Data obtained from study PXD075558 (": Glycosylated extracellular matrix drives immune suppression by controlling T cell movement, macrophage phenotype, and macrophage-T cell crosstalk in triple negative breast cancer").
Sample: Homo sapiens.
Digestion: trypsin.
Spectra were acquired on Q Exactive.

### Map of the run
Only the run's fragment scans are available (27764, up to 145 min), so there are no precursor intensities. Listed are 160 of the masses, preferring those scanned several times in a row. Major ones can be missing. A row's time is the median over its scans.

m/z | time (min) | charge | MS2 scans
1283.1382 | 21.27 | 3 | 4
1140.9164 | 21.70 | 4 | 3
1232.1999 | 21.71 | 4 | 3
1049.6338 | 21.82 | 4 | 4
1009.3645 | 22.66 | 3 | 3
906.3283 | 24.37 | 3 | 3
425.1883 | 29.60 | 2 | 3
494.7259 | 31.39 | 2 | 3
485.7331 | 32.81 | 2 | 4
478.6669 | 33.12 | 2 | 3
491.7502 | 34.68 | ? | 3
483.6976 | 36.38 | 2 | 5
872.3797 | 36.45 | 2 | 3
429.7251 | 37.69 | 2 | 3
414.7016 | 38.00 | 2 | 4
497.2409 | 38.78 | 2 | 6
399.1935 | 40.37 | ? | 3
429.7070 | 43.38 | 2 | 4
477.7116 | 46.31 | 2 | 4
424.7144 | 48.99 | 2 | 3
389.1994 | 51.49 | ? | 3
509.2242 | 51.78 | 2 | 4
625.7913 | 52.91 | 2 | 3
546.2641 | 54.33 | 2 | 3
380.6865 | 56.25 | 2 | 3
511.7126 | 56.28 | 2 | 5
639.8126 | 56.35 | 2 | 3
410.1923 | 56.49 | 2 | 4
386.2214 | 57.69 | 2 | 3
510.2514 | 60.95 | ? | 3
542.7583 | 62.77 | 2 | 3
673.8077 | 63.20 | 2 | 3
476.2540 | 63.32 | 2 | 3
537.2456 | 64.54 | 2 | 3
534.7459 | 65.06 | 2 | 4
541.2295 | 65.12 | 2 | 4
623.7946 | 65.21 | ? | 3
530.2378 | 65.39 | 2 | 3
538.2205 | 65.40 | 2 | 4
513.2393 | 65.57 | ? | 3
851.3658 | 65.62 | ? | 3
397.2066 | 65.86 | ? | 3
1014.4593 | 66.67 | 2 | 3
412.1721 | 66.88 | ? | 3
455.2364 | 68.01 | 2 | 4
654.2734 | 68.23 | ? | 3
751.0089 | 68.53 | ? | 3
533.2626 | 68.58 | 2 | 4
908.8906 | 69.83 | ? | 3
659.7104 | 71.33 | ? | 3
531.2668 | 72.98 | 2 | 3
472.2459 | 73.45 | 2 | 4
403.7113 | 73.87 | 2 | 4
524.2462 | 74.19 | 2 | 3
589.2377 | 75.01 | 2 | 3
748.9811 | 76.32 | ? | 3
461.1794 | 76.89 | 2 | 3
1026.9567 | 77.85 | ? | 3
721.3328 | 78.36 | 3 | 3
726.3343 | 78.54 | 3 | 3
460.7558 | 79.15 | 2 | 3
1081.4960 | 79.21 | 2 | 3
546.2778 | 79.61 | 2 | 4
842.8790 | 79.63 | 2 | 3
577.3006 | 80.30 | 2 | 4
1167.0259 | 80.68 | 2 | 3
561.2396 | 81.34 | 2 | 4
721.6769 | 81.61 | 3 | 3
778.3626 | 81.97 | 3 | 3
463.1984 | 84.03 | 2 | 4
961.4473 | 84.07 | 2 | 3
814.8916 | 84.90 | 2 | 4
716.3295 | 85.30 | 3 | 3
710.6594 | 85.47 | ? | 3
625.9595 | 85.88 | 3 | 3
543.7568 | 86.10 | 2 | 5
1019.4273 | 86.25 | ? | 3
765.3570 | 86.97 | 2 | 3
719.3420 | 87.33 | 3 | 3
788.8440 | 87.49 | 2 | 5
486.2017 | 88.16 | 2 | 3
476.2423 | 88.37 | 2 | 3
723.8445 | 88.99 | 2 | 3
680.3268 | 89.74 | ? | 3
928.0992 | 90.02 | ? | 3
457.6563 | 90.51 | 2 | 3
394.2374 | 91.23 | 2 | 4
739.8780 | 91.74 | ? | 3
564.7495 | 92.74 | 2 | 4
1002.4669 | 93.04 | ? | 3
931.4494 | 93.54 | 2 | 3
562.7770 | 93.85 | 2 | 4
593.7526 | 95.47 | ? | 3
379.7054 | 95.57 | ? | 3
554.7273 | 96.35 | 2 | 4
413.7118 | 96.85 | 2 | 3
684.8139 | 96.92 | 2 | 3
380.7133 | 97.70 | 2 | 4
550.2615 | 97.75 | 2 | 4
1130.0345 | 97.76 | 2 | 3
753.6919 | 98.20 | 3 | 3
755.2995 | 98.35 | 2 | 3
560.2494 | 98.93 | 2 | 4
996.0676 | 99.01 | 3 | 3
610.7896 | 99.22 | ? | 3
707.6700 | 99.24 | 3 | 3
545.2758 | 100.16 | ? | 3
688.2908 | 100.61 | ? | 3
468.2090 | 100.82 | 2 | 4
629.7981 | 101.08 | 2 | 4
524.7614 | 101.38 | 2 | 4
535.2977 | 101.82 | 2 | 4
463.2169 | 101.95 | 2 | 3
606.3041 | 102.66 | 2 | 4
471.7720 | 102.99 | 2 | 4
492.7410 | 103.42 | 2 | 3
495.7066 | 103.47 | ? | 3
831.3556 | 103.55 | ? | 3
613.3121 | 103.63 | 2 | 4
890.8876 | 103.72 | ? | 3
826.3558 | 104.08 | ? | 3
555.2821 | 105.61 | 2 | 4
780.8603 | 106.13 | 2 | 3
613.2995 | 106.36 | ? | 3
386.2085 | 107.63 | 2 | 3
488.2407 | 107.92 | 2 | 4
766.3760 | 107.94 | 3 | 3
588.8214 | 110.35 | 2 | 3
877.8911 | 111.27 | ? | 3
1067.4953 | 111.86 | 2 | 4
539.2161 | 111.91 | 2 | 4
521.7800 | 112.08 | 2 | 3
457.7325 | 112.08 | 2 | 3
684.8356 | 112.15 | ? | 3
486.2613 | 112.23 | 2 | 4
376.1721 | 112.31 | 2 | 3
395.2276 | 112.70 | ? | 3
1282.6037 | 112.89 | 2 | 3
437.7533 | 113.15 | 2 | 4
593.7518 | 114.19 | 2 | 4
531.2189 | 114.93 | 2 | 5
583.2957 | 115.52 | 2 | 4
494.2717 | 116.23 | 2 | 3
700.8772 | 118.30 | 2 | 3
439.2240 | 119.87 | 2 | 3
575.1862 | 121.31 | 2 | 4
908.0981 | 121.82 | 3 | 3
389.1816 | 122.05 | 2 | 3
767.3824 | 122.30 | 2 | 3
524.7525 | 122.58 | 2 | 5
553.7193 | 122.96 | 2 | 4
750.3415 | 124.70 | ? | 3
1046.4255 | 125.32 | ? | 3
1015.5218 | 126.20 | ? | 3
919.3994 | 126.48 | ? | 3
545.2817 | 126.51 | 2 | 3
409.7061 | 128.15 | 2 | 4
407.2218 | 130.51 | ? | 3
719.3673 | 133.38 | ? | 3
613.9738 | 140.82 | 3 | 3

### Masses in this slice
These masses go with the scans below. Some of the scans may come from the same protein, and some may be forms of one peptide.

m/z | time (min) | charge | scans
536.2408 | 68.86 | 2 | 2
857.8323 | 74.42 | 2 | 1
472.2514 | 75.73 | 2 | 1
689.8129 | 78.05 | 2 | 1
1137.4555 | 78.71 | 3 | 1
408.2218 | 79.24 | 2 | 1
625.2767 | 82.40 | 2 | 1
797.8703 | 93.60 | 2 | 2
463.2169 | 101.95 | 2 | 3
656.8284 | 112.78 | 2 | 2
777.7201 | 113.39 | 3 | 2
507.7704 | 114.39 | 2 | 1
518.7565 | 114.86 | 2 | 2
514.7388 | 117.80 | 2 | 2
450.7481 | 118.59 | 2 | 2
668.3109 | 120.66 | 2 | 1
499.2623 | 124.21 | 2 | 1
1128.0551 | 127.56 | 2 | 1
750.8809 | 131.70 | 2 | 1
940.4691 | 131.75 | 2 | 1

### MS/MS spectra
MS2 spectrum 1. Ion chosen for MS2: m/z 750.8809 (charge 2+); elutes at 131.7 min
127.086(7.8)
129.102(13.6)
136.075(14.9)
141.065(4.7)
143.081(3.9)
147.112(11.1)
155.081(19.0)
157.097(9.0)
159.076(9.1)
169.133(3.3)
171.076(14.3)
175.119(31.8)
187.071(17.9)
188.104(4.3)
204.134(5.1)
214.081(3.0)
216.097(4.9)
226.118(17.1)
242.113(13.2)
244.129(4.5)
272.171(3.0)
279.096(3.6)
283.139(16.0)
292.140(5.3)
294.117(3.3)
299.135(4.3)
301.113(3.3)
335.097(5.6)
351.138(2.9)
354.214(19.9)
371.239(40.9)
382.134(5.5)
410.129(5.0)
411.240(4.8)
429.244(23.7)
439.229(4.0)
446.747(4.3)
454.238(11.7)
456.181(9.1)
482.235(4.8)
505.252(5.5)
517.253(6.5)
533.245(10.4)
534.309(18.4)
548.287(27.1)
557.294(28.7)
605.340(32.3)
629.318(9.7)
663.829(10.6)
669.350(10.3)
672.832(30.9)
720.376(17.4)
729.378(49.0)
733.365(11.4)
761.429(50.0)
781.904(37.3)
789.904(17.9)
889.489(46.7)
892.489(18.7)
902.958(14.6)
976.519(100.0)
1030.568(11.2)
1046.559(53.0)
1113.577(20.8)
Fragment matches:
y1 +R 175.119
y3 +PV 371.239
y4 +Y 534.309
y5 +A 605.340
y7 +GV 761.429
y8 +Q 889.489
y9 +S 976.519
y10 +H 1113.577
y10^2 557.294
y12^2 +GS 629.318
y13^2 +S 672.832
b1 +(+43.01)-L 157.097
b2 +S 244.129
b13^2 663.829
y3-NH3 354.214
y10-H2O^2 548.287
b2-H2O 226.118
b3-H2O 283.139
a1 129.102
SQ-CO internal 188.104
SQ internal 216.097
imm Y 136.075
Sequence: (+43.01)-LSGSHSQGVAYPVR
Est. probability: 90%
Close rivals: n/a
Source protein: Basement membrane-specific heparan sulfate proteoglycan core protein (HSPG2, P98160)

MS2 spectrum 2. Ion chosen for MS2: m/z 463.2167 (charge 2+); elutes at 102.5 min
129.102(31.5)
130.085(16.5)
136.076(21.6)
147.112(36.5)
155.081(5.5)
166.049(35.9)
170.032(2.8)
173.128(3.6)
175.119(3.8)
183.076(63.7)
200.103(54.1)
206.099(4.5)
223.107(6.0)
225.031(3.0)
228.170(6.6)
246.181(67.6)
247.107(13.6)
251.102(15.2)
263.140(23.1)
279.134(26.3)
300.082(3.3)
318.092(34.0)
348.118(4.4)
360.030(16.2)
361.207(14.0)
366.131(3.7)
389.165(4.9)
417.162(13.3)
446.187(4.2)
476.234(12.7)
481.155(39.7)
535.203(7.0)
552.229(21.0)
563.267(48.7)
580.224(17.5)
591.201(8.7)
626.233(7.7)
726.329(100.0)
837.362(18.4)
Fragment matches:
y1 +K 147.112
y2 +V 246.181
y3 +D 361.207
y4 +D 476.234
y5 +S 563.267
y6 +Y 726.329
b2 +AQ 200.103
y1-H2O 129.102
y1-NH3 130.085
y2-H2O 228.170
y7-NH3 837.362
b2-NH3 183.076
YS-CO internal 223.107
YS internal 251.102
SDD-H2O internal 300.082
SDD internal 318.092
YSD-H2O internal 348.118
YSD internal 366.131
SDDV internal 417.162
YSDD internal 481.155
imm Y 136.076
Sequence: AQYSDDVK
Est. probability: 99%
Close rivals: n/a
Source protein: Collagen alpha-3(VI) chain (COL6A3, P12111)

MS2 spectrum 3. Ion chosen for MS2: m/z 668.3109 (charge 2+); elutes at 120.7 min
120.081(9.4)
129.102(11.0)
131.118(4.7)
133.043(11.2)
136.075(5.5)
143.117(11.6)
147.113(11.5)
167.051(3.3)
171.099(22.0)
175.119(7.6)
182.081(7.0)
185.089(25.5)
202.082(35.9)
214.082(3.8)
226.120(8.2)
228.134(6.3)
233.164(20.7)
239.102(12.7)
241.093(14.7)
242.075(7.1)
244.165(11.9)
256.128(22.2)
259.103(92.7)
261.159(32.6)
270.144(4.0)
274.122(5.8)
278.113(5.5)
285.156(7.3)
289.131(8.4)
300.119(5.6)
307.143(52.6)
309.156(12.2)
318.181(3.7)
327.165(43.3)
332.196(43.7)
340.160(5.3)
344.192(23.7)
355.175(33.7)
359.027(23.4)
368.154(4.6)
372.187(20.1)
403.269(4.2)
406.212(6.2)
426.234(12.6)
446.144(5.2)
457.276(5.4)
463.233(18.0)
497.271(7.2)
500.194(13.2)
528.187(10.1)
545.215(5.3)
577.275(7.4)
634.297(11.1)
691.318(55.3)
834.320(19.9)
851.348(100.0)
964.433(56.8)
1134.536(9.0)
Fragment matches:
y1 +K 147.113
y2 +C(+57.02) 307.143
y3 +V 406.212
y4 +G 463.233
y5 +N 577.275
y6 +G 634.297
y7 +G 691.318
y8 +C(+57.02) 851.348
y9 +I 964.433
y11 +GL 1134.536
b2 +SN 202.082
b3 +G 259.103
b4 +L 372.187
y1-H2O 129.102
y2-H2O 289.131
y8-NH3 834.320
b3-H2O 241.093
b3-NH3 242.075
a4 344.192
IC(+57.02) internal 274.122
NGL internal 285.156
imm C(cam) 133.043
Sequence: SNGLIC(+57.02)GGNGVC(+57.02)K
Est. probability: 99%
Close rivals: n/a
Source protein: Integrin beta-1 (ITGB1, P05556)

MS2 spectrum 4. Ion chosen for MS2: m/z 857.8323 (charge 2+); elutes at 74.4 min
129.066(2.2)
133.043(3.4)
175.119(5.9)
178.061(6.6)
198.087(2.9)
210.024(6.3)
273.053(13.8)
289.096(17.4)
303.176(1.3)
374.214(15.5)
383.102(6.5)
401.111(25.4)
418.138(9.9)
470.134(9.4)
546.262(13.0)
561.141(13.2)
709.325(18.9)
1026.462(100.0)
Fragment matches:
y1 +R 175.119
y2 +Q 303.176
y3 +A 374.214
y5 +GD 546.262
y6 +Y 709.325
y9 +PGY 1026.462
b2 +C(+39.99)E 273.053
b3 +Q 401.111
b4 +C(+57.02) 561.141
b3-H2O 383.102
QC(+57.02) internal 289.096
EQC(+57.02) internal 418.138
imm C(cam) 133.043
Sequence: C(+39.99)EQC(+57.02)QPGYYGDAQR
Est. probability: 75%
Close rivals: n/a
Source protein: Basement membrane-specific heparan sulfate proteoglycan core protein (HSPG2, P98160), if the peptide is right

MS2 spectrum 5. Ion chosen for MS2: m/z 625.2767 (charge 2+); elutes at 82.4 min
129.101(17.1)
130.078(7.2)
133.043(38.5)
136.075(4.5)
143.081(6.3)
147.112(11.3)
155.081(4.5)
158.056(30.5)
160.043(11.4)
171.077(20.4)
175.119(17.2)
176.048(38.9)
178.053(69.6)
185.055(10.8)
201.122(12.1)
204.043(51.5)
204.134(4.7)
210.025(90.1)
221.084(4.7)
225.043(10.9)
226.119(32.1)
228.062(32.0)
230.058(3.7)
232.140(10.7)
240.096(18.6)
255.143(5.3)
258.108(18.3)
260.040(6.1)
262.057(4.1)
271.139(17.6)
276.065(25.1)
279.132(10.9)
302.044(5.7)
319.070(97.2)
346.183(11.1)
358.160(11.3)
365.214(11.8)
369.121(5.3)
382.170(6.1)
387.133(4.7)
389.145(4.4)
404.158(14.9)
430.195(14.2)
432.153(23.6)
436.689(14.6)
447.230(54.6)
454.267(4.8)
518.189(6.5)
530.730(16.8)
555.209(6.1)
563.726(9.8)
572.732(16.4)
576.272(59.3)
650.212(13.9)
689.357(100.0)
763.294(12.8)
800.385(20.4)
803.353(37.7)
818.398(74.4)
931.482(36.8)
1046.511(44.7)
Fragment matches:
y1 +R 175.119
y2 +G 232.140
y3 +N 346.183
y4 +T 447.230
y5 +E 576.272
y6 +L 689.357
y7 +E 818.398
y8 +L 931.482
y9 +D 1046.511
b1 +(+43.01)-C(+57.02) 204.043
b2 +D 319.070
b3 +L 432.153
y7-H2O 800.385
a1 176.048
a3 404.158
DLE internal 358.160
imm C(cam) 133.043
Sequence: (+43.01)-C(+57.02)DLELETNGR
Est. probability: 90%
Close rivals: n/a
Source protein: Protein-glutamine gamma-glutamyltransferase 2 (TGM2, P21980)

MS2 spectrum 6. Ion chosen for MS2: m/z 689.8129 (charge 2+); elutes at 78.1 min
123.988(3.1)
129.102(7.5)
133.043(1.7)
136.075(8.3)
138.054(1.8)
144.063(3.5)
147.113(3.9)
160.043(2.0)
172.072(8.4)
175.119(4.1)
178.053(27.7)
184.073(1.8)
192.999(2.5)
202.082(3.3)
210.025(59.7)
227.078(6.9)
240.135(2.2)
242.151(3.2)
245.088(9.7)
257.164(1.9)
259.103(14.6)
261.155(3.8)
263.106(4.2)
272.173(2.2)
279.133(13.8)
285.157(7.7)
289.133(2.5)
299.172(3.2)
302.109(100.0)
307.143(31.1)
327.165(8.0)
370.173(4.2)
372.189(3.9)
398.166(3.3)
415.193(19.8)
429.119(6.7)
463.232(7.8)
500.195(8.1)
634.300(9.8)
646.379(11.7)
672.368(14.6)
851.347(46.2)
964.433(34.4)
Relative to scan 3, the neutral mass is about 43.00 Da heavier. Shared peaks include that scan's y1, y2, y4, y6, y8 and y9. Shifted by that mass: scan 3's b2 to 245.088, b3 to 302.109, b4 to 415.193.
Fragment matches:
y1 +K 147.113
y2 +C(+57.02) 307.143
y4 +GV 463.232
y6 +GN 634.300
y8 +C(+57.02)G 851.347
y9 +I 964.433
b2 +(+43.01)-SN 245.088
b3 +G 302.109
b4 +L 415.193
y1-H2O 129.102
y2-H2O 289.133
b2-H2O 227.078
b4-NH3 398.166
NG internal 172.072
NGL internal 285.157
imm C(cam) 133.043
Sequence: (+43.01)-SNGLIC(+57.02)GGNGVC(+57.02)K
Est. probability: 90%
Close rivals: n/a
Source protein: Integrin beta-1 (ITGB1, P05556)

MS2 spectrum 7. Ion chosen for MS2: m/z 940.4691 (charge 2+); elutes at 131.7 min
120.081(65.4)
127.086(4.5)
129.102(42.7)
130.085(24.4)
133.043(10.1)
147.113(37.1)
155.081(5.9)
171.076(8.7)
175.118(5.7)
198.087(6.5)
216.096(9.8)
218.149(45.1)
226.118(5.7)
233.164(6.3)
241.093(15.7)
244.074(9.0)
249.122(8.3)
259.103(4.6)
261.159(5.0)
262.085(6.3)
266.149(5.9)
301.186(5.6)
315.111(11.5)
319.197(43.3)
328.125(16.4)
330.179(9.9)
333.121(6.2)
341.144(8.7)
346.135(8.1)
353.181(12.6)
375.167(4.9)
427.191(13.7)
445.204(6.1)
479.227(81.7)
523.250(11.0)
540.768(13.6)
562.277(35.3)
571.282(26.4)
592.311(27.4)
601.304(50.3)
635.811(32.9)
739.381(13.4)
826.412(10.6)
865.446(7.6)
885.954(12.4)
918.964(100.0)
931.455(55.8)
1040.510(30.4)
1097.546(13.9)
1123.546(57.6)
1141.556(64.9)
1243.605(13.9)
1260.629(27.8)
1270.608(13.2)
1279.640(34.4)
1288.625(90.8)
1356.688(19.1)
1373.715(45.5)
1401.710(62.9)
Fragment matches:
y1 +K 147.113
y2 +A 218.149
y3 +T 319.197
y4 +C(+57.02) 479.227
y5 +I 592.311
y6 +F 739.381
y12 1279.640
b2 +(+43.01)-SQ 259.103
b3 +S 346.135
b4 +V 445.204
b5 +R 601.304
b8 +PGA 826.412
b10 +DV 1040.510
b11 +T 1141.556
b11^2 571.282
b12 +F 1288.625
b13 +I 1401.710
y1-H2O 129.102
y1-NH3 130.085
y3-H2O 301.186
b2-H2O 241.093
b3-H2O 328.125
b4-H2O 427.191
b11-H2O 1123.546
b11-H2O^2 562.277
b12-H2O 1270.608
b12-H2O^2 635.811
a12 1260.629
a13 1373.715
precursor-H2O^2 931.455
PG-CO internal 127.086
PG internal 155.081
QS-H2O internal 198.087
QS internal 216.096
PGA internal 226.118
FI-CO internal 233.164
C(+57.02)T-H2O internal 244.074
TF internal 249.122
FI internal 261.159
C(+57.02)T internal 262.085
C(+57.02)TA-H2O internal 315.111
C(+57.02)TA internal 333.121
PGAD internal 341.144
IC(+57.02)T internal 375.167
imm F 120.081
imm C(cam) 133.043
Sequence: (+43.01)-SQSVRPGADVTFIC(+57.02)TAK
Est. probability: 90%
Close rivals: n/a
Source protein: Basement membrane-specific heparan sulfate proteoglycan core protein (HSPG2, P98160)

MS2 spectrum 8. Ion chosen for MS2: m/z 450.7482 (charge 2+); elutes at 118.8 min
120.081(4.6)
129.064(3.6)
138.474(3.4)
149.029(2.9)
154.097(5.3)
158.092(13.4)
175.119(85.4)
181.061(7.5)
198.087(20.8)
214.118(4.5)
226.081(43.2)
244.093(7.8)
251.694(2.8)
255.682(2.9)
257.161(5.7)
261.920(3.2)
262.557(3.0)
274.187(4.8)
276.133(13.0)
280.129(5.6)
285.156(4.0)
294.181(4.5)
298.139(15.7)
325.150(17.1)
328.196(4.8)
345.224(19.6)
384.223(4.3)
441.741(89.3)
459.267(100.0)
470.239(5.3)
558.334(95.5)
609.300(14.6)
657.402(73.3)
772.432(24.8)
Fragment matches:
y1 +R 175.119
y2 +V 274.187
y3 +A 345.224
y4 +N 459.267
y5 +V 558.334
y6 +V 657.402
y7 +D 772.432
b2 +QD 244.093
y1-NH3 158.092
y2-NH3 257.161
y3-NH3 328.196
b2-H2O 226.081
b3-H2O 325.150
b6-H2O 609.300
precursor-H2O^2 441.741
VN internal 214.118
VNA internal 285.156
VVNA internal 384.223
Sequence: QDVVNAVR
Est. probability: 99%
Close rivals: n/a
Source protein: Collagen alpha-3(VI) chain (COL6A3, P12111)

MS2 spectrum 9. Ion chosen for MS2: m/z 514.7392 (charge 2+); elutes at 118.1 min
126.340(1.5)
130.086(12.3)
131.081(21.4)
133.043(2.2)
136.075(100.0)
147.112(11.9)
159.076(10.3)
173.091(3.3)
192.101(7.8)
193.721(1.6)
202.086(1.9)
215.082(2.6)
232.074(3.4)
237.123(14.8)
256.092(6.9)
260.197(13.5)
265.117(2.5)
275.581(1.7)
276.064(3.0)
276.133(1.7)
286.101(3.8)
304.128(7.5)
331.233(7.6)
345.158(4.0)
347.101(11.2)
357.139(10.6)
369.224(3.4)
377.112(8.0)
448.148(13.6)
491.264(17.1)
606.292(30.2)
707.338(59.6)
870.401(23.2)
Fragment matches:
y1 +K 147.112
y2 +I 260.197
y3 +A 331.233
y4 +C(+57.02) 491.264
y5 +D 606.292
y6 +T 707.338
y7 +Y 870.401
b2 +GT 159.076
y1-NH3 130.086
b3-H2O 304.128
a2 131.081
C(+57.02)A internal 232.074
TY-CO internal 237.123
TY internal 265.117
DC(+57.02) internal 276.064
C(+57.02)AI internal 345.158
DC(+57.02)A internal 347.101
TDC(+57.02) internal 377.112
TDC(+57.02)A internal 448.148
imm C(cam) 133.043
imm Y 136.075
Sequence: GTYTDC(+57.02)AIK
Est. probability: 99%
Close rivals: n/a
Source protein: Collagen alpha-1(VI) chain (COL6A1, P12109)

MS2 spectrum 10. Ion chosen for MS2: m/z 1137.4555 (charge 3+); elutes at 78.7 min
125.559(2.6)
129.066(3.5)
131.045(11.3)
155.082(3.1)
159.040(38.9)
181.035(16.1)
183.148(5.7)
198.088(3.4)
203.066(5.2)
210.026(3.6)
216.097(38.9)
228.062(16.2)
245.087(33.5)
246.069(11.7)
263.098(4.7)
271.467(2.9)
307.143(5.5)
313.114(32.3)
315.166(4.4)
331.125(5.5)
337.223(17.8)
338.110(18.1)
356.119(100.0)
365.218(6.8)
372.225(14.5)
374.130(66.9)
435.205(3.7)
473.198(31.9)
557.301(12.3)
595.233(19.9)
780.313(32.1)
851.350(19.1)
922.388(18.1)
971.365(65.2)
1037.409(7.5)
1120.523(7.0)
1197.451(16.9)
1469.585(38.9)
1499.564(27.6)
Fragment matches:
y2 +C(+57.02)K 307.143
y3 +Q 435.205
y4 +C(+57.02) 595.233
y6 +GQ 780.313
y7 +A 851.350
y8 +A 922.388
y9 +D 1037.409
y10 +C(+57.02) 1197.451
y13 +SSQ 1499.564
y27^2 1469.585
b1 +(+43.01)-D 159.040
b2 +S 246.069
b3 +Q 374.130
b4 +V 473.198
b2-H2O 228.062
b3-H2O 356.119
a1 131.045
AG internal 129.066
PG internal 155.082
SQ-H2O internal 198.088
SQ internal 216.097
SQV internal 315.166
PGPI internal 365.218
Sequence: (+43.01)-DSQVPGPIGC(+57.02)NC(+57.02)DPQGSVSSQC(+57.02)DAAGQC(+57.02)QC(+57.02)K
Est. probability: 40%
Close rivals: n/a
Source protein: Basement membrane-specific heparan sulfate proteoglycan core protein (HSPG2, P98160), if the peptide is right

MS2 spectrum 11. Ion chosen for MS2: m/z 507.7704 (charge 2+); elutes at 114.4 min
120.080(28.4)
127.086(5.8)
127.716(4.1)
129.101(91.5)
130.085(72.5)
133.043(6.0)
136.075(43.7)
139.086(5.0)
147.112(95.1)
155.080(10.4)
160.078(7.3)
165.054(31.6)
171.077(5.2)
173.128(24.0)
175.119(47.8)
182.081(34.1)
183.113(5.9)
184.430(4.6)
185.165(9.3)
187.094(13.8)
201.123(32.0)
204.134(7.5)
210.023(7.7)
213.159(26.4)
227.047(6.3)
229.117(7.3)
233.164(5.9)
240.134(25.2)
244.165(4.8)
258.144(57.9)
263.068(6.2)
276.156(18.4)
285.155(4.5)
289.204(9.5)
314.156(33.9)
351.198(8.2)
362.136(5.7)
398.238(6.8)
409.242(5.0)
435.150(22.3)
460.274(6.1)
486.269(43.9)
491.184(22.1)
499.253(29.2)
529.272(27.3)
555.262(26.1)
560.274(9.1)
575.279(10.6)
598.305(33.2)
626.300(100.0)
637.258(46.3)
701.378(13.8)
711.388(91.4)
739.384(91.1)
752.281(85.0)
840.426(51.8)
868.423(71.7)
Fragment matches:
y1 +K 147.112
y2 +E 276.156
y4 +AL 460.274
y7 +PGS 701.378
y7^2 351.198
b2 +(+43.01)-NR 314.156
b5 +PGS 555.262
b6 +A 626.300
b7 +L 739.384
b8 +E 868.423
y1-H2O 129.101
y1-NH3 130.085
y2-H2O 258.144
a6 598.305
a7 711.388
a8 840.426
precursor-NH3^2 499.253
Sequence: (+43.01)-NRPGSALEK
Est. probability: 80%
Close rivals: n/a
Source protein: Cytochrome b-c1 complex subunit 1, mitochondrial (UQCRC1, P31930), if the peptide is right

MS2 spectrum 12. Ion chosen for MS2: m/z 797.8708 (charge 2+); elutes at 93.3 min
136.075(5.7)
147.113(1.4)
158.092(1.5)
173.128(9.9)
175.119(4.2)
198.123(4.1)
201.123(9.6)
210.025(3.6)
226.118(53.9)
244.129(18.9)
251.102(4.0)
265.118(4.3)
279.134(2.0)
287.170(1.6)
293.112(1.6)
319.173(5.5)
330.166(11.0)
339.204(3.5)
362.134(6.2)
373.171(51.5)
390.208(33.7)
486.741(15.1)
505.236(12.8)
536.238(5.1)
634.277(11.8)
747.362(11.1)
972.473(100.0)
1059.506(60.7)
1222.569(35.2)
Fragment matches:
y1 +R 175.119
y3 +GS 319.173
y4 +A 390.208
y5 +D 505.236
y6 +E 634.277
y7 +L 747.362
y9 +PQ 972.473
y9^2 486.741
y10 +S 1059.506
y11 +Y 1222.569
b2 +(+43.01)-SI 244.129
b3 +E 373.171
b4 +Y 536.238
y1-NH3 158.092
b2-H2O 226.118
YS internal 251.102
EY-CO internal 265.118
EY internal 293.112
PQL internal 339.204
imm Y 136.075
Sequence: (+43.01)-SIEYSPQLEDAGSR
Est. probability: 90%
Close rivals: n/a
Source protein: Basement membrane-specific heparan sulfate proteoglycan core protein (HSPG2, P98160)

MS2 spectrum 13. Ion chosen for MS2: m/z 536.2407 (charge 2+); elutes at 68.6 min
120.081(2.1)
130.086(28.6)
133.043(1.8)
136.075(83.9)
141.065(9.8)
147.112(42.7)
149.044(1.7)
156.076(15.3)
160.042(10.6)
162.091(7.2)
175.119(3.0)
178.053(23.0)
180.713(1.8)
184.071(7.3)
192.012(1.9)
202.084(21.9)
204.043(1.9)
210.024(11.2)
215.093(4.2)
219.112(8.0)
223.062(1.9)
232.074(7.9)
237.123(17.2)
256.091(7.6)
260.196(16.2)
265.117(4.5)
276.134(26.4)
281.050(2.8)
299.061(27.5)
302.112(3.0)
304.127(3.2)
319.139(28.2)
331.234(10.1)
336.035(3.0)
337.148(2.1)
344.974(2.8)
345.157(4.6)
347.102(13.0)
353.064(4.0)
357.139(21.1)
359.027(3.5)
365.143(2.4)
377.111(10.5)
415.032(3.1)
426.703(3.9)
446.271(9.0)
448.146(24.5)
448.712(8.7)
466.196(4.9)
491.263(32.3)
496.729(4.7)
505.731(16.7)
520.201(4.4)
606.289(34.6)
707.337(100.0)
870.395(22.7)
Relative to scan 9, the neutral mass is about 43.00 Da heavier. Shared peaks include that scan's y1, y2, y3, y4, y5, y6 and y7. Shifted by that mass: that scan's b2 to 202.084.
Fragment matches:
y1 +K 147.112
y2 +I 260.196
y3 +A 331.234
y4 +C(+57.02) 491.263
y5 +D 606.289
y6 +T 707.337
y7 +Y 870.395
b2 +(+43.01)-GT 202.084
b3 +Y 365.143
b4 +T 466.196
y1-NH3 130.086
y7-H2O^2 426.703
b2-H2O 184.071
a3 337.148
C(+57.02)A internal 232.074
TY-CO internal 237.123
TY internal 265.117
C(+57.02)AI internal 345.157
DC(+57.02)A internal 347.102
TDC(+57.02) internal 377.111
TDC(+57.02)A internal 448.146
imm C(cam) 133.043
imm Y 136.075
Sequence: (+43.01)-GTYTDC(+57.02)AIK
Est. probability: 85%
Close rivals: n/a
Source protein: Collagen alpha-1(VI) chain (COL6A1, P12109)

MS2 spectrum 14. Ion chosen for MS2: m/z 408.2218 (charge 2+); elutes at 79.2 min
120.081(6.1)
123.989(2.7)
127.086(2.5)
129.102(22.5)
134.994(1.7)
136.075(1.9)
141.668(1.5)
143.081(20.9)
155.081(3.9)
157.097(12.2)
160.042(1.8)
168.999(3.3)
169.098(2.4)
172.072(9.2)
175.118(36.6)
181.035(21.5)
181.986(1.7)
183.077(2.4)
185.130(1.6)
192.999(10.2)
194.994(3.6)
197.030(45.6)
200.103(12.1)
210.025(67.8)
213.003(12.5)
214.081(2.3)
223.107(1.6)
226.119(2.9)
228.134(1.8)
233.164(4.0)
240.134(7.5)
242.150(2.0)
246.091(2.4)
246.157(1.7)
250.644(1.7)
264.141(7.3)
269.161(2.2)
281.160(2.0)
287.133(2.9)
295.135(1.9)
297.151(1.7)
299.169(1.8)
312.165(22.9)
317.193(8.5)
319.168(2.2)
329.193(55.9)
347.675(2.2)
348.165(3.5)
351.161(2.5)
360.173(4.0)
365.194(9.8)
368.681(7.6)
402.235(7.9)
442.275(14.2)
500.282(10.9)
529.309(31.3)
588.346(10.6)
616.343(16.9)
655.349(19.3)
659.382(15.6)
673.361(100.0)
Fragment matches:
y1 +R 175.118
y3 +PG 329.193
y4 +L 442.275
y5 +S 529.309
y6 +S 616.343
y7 +G 673.361
b1 +(+43.01)-V 143.081
b2 +G 200.103
b3 +S 287.133
y3-NH3 312.165
y7-H2O 655.349
PG-CO internal 127.086
PG internal 155.081
Sequence: (+43.01)-VGSSLPGR
Est. probability: 85%
Close rivals: n/a
Source protein: Basement membrane-specific heparan sulfate proteoglycan core protein (HSPG2, P98160)

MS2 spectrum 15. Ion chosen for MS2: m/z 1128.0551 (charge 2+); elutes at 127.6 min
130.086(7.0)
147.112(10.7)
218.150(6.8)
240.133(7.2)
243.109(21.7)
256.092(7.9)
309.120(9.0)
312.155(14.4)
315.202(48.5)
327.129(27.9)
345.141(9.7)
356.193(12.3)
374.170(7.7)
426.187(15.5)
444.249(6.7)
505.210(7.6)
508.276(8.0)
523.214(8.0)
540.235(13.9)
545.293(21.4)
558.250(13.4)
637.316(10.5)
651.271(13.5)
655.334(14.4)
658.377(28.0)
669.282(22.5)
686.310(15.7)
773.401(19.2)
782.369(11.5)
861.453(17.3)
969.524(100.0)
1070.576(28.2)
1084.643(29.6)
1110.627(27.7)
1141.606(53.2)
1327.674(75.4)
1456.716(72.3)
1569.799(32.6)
Fragment matches:
y1 +K 147.112
y2 +A 218.150
y3 +P 315.202
y4 +E 444.249
y5 +T 545.293
y6 +L 658.377
y7 +N(+0.98) 773.401
y9 +PV 969.524
y10 +T 1070.576
y11 +A 1141.606
y13 +GE 1327.674
y14 +E 1456.716
y15 +I 1569.799
b4 345.141
b6 +VN 558.250
b7 +Q 686.310
y1-NH3 130.086
y13-H2O^2 655.334
b4-H2O 327.129
b6-H2O 540.235
b7-NH3 669.282
b8-NH3 782.369
NQ internal 243.109
PVN(+0.98) internal 312.155
NQI internal 356.193
Sequence: ADGTVNQIEGEATPVN(+0.98)LTEPAK
Est. probability: 99%
Close rivals: n/a
Source protein: Apolipoprotein D (APOD, P05090)

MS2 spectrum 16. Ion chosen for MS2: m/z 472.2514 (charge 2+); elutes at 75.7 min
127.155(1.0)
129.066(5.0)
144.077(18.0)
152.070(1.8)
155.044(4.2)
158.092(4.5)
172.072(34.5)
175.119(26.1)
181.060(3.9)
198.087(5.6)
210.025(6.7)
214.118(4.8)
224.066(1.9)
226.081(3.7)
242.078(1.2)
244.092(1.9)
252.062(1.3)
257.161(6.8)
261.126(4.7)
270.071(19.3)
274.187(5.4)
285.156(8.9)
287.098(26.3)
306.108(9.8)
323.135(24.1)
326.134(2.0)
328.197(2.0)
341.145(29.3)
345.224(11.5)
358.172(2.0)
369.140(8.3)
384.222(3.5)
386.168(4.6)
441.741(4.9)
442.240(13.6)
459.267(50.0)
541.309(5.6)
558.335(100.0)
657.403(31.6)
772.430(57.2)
Against scan 8, this peptide measures about 43.01 Da heavier. Recurring here: scan 8's y1, y2, y3, y4, y5, y6 and y7. Moved by the same mass: scan 8's b2 to 287.098.
Fragment matches:
y1 +R 175.119
y2 +V 274.187
y3 +A 345.224
y4 +N 459.267
y5 +V 558.335
y6 +V 657.403
y7 +D 772.430
b1 +(+43.01)-Q 172.072
b2 +D 287.098
b3 +V 386.168
y1-NH3 158.092
y2-NH3 257.161
y3-NH3 328.197
y4-NH3 442.240
y5-NH3 541.309
b2-NH3 270.071
b3-NH3 369.140
a1 144.077
a3 358.172
VN internal 214.118
VNA internal 285.156
VVNA internal 384.222
Sequence: (+43.01)-QDVVNAVR
Est. probability: 80%
Close rivals: n/a
Source protein: Collagen alpha-3(VI) chain (COL6A3, P12111), if the peptide is right

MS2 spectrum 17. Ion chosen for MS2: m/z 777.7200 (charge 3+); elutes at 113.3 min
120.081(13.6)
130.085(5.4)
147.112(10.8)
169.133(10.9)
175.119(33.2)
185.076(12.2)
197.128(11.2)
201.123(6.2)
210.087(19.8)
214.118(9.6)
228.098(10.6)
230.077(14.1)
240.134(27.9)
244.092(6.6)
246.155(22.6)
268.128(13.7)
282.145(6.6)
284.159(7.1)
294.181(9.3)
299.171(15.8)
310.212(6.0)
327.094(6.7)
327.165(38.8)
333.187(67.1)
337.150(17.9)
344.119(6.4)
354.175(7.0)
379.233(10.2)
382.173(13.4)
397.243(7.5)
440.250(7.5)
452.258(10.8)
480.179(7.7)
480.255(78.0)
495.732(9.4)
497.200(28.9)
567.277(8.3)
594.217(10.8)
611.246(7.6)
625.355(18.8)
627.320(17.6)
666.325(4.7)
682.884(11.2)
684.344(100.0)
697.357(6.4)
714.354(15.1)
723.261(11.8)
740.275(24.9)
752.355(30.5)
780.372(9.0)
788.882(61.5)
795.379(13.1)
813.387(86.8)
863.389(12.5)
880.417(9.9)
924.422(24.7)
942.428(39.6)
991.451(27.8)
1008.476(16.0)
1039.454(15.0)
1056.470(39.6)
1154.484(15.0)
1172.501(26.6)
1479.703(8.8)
Fragment matches:
y1 +K 147.112
y2 +F 294.181
y5 +DAS 567.277
y7 +GQ 752.355
y8 +Q 880.417
y9 +Q 1008.476
y14 1479.703
y15^2 +P 788.882
b2 +(+43.01)-SP 228.098
b3 +V 327.165
b4 +I 440.250
y1-NH3 130.085
y8-NH3 863.389
y9-NH3 991.451
y9-H2O^2 495.732
y15-NH3^2 780.372
b2-H2O 210.087
a3 299.171
PPS internal 282.145
PVI internal 310.212
PVIS internal 397.243
PVISID internal 625.355
imm F 120.081
Sequence: (+43.01)-SPVISIDPPSSTVQQGQDASFK
Est. probability: 90%
Close rivals: n/a
Source protein: Basement membrane-specific heparan sulfate proteoglycan core protein (HSPG2, P98160)

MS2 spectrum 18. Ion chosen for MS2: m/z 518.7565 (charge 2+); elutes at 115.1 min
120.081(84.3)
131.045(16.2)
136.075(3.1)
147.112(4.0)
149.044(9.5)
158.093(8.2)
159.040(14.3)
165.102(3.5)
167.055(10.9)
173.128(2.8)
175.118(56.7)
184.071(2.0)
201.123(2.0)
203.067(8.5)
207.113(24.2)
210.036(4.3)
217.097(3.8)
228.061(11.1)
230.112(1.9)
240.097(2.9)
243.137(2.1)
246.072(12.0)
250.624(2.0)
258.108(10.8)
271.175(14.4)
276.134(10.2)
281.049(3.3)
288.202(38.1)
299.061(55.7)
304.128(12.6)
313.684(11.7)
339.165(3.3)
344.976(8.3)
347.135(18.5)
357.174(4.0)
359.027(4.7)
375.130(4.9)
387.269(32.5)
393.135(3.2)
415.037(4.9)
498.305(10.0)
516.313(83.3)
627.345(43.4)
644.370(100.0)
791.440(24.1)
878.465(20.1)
Fragment matches:
y1 +R 175.118
y2 +L 288.202
y3 +V 387.269
y4 +E 516.313
y5 +Q 644.370
y6 +F 791.440
y7 +S 878.465
b1 +(+43.01)-D 159.040
b2 +S 246.072
b3 +F 393.135
y1-NH3 158.093
y2-NH3 271.175
y4-H2O 498.305
y5-NH3 627.345
y5-H2O^2 313.684
b2-H2O 228.061
b3-H2O 375.130
a1 131.045
QE-CO internal 230.112
QE-H2O internal 240.097
QE internal 258.108
FQ internal 276.134
QEV-H2O internal 339.165
QEV internal 357.174
imm F 120.081
Sequence: (+43.01)-DSFQEVLR
Est. probability: 90%
Close rivals: n/a
Source protein: Collagen alpha-3(VI) chain (COL6A3, P12111)

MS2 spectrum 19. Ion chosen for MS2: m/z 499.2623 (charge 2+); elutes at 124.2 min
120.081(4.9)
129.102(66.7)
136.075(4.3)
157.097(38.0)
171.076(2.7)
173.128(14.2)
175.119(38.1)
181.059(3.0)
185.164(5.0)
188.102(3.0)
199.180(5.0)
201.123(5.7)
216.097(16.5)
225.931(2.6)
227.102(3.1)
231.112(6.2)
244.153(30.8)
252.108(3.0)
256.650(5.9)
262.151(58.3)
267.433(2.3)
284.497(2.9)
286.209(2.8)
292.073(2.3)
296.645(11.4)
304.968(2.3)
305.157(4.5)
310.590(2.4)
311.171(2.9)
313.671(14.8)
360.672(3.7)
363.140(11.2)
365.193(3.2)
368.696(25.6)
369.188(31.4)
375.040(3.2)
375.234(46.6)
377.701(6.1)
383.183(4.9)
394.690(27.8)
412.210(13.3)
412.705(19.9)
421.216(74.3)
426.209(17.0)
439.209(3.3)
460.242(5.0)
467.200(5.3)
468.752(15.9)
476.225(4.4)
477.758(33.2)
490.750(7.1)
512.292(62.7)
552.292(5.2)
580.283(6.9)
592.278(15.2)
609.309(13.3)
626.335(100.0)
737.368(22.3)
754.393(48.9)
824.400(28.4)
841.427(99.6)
Fragment matches:
y1 +R 175.119
y2 +S 262.151
y3 +I 375.234
y4 +H 512.292
y4^2 256.650
y5 +N 626.335
y5^2 313.671
y6 +Q 754.393
y6^2 377.701
y7 +S 841.427
y7^2 421.216
b1 +(+43.01)-L 157.097
b7^2 412.210
y5-NH3 609.309
y5-NH3^2 305.157
y6-NH3 737.368
y6-NH3^2 369.188
y7-NH3 824.400
y7-NH3^2 412.705
a1 129.102
precursor-NH3^2 490.750
IS-CO internal 173.128
SQ-CO internal 188.102
IS internal 201.123
SQ internal 216.097
NH internal 252.108
NHI internal 365.193
SQNH internal 467.200
Sequence: (+43.01)-LSQNHISR
Est. probability: 90%
Close rivals: n/a
Source protein: Prolargin (PRELP, P51888)

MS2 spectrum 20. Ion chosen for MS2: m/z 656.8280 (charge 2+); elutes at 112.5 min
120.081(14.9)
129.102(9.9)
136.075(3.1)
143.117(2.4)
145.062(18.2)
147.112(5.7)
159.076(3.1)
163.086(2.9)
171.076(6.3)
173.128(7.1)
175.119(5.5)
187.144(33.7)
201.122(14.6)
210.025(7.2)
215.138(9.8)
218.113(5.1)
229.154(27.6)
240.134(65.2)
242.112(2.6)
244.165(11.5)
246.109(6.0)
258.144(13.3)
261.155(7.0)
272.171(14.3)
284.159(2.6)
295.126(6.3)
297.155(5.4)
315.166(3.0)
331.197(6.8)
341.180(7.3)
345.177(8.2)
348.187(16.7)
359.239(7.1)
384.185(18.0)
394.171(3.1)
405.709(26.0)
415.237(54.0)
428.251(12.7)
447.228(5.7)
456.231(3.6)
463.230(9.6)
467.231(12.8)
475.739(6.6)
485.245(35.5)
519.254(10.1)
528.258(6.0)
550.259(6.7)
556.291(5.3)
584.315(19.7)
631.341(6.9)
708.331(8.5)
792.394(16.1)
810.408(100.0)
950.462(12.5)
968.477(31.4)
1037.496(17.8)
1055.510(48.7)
Fragment matches:
y1 +K 147.112
y2 +N 261.155
y3 +S 348.187
y4 +H 485.245
y5 +V 584.315
y7 +PE 810.408
y7^2 405.709
y8^2 +T 456.231
y9 +G 968.477
y10 +S 1055.510
y10^2 528.258
b1 +(+43.01)-T 145.062
b2 +L 258.144
b3 +S 345.177
y1-H2O 129.102
y4-H2O 467.231
y7-H2O 792.394
y8-H2O^2 447.228
y9-H2O 950.462
y9-H2O^2 475.739
y10-H2O 1037.496
y10-H2O^2 519.254
b2-H2O 240.134
b4-H2O 384.185
GT internal 159.076
LS-CO internal 173.128
LS internal 201.122
SGT internal 246.109
PEVH internal 463.230
PEVHS internal 550.259
Sequence: (+43.01)-TLSGTPEVHSNK
Est. probability: 90%
Close rivals: n/a
Source protein: Collagen alpha-3(VI) chain (COL6A3, P12111)

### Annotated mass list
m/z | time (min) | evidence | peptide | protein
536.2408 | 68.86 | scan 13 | (+43.01)-GTYTDC(+57.02)AIK | COL6A1
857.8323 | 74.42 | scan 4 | C(+39.99)EQC(+57.02)QPGYYGDAQR (uncertain) | HSPG2, if the peptide is right
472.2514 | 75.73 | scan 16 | (+43.01)-QDVVNAVR (uncertain) | COL6A3, if the peptide is right
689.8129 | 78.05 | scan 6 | (+43.01)-SNGLIC(+57.02)GGNGVC(+57.02)K | ITGB1
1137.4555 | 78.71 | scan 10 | (+43.01)-DSQVPGPIGC(+57.02)NC(+57.02)DPQGSVSSQC(+57.02)DAAGQC(+57.02)QC(+57.02)K (only a guess) | HSPG2, if the peptide is right
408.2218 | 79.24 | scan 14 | (+43.01)-VGSSLPGR | HSPG2
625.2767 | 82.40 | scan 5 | (+43.01)-C(+57.02)DLELETNGR | TGM2
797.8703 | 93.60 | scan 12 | (+43.01)-SIEYSPQLEDAGSR | HSPG2
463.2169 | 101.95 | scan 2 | AQYSDDVK | COL6A3
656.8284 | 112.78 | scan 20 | (+43.01)-TLSGTPEVHSNK | COL6A3
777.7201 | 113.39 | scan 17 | (+43.01)-SPVISIDPPSSTVQQGQDASFK | HSPG2
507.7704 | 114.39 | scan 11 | (+43.01)-NRPGSALEK (uncertain) | UQCRC1, if the peptide is right
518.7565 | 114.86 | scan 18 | (+43.01)-DSFQEVLR | COL6A3
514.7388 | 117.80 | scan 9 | GTYTDC(+57.02)AIK | COL6A1
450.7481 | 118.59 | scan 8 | QDVVNAVR | COL6A3
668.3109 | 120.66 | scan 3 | SNGLIC(+57.02)GGNGVC(+57.02)K | ITGB1
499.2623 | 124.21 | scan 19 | (+43.01)-LSQNHISR | PRELP
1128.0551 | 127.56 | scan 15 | ADGTVNQIEGEATPVN(+0.98)LTEPAK | APOD
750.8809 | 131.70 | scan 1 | (+43.01)-LSGSHSQGVAYPVR | HSPG2
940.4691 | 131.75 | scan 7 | (+43.01)-SQSVRPGADVTFIC(+57.02)TAK | HSPG2

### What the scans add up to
- Scans 1, 7, 12, 14 and 17: 5 peptides of Basement membrane-specific heparan sulfate proteoglycan core protein (HSPG2, P98160). These scans cover residues 93-106, 1780-1796, 2524-2537, 3021-3042 and 3335-3342 of its 4391 residues. Scans 4 and 10 may belong here too.
- Scans 2, 8, 18 and 20: 4 peptides of Collagen alpha-3(VI) chain (COL6A3, P12111). These scans cover residues 626-637, 878-885, 1089-1096 and 1653-1660 of its 3177 residues. Scan 16 may belong here too.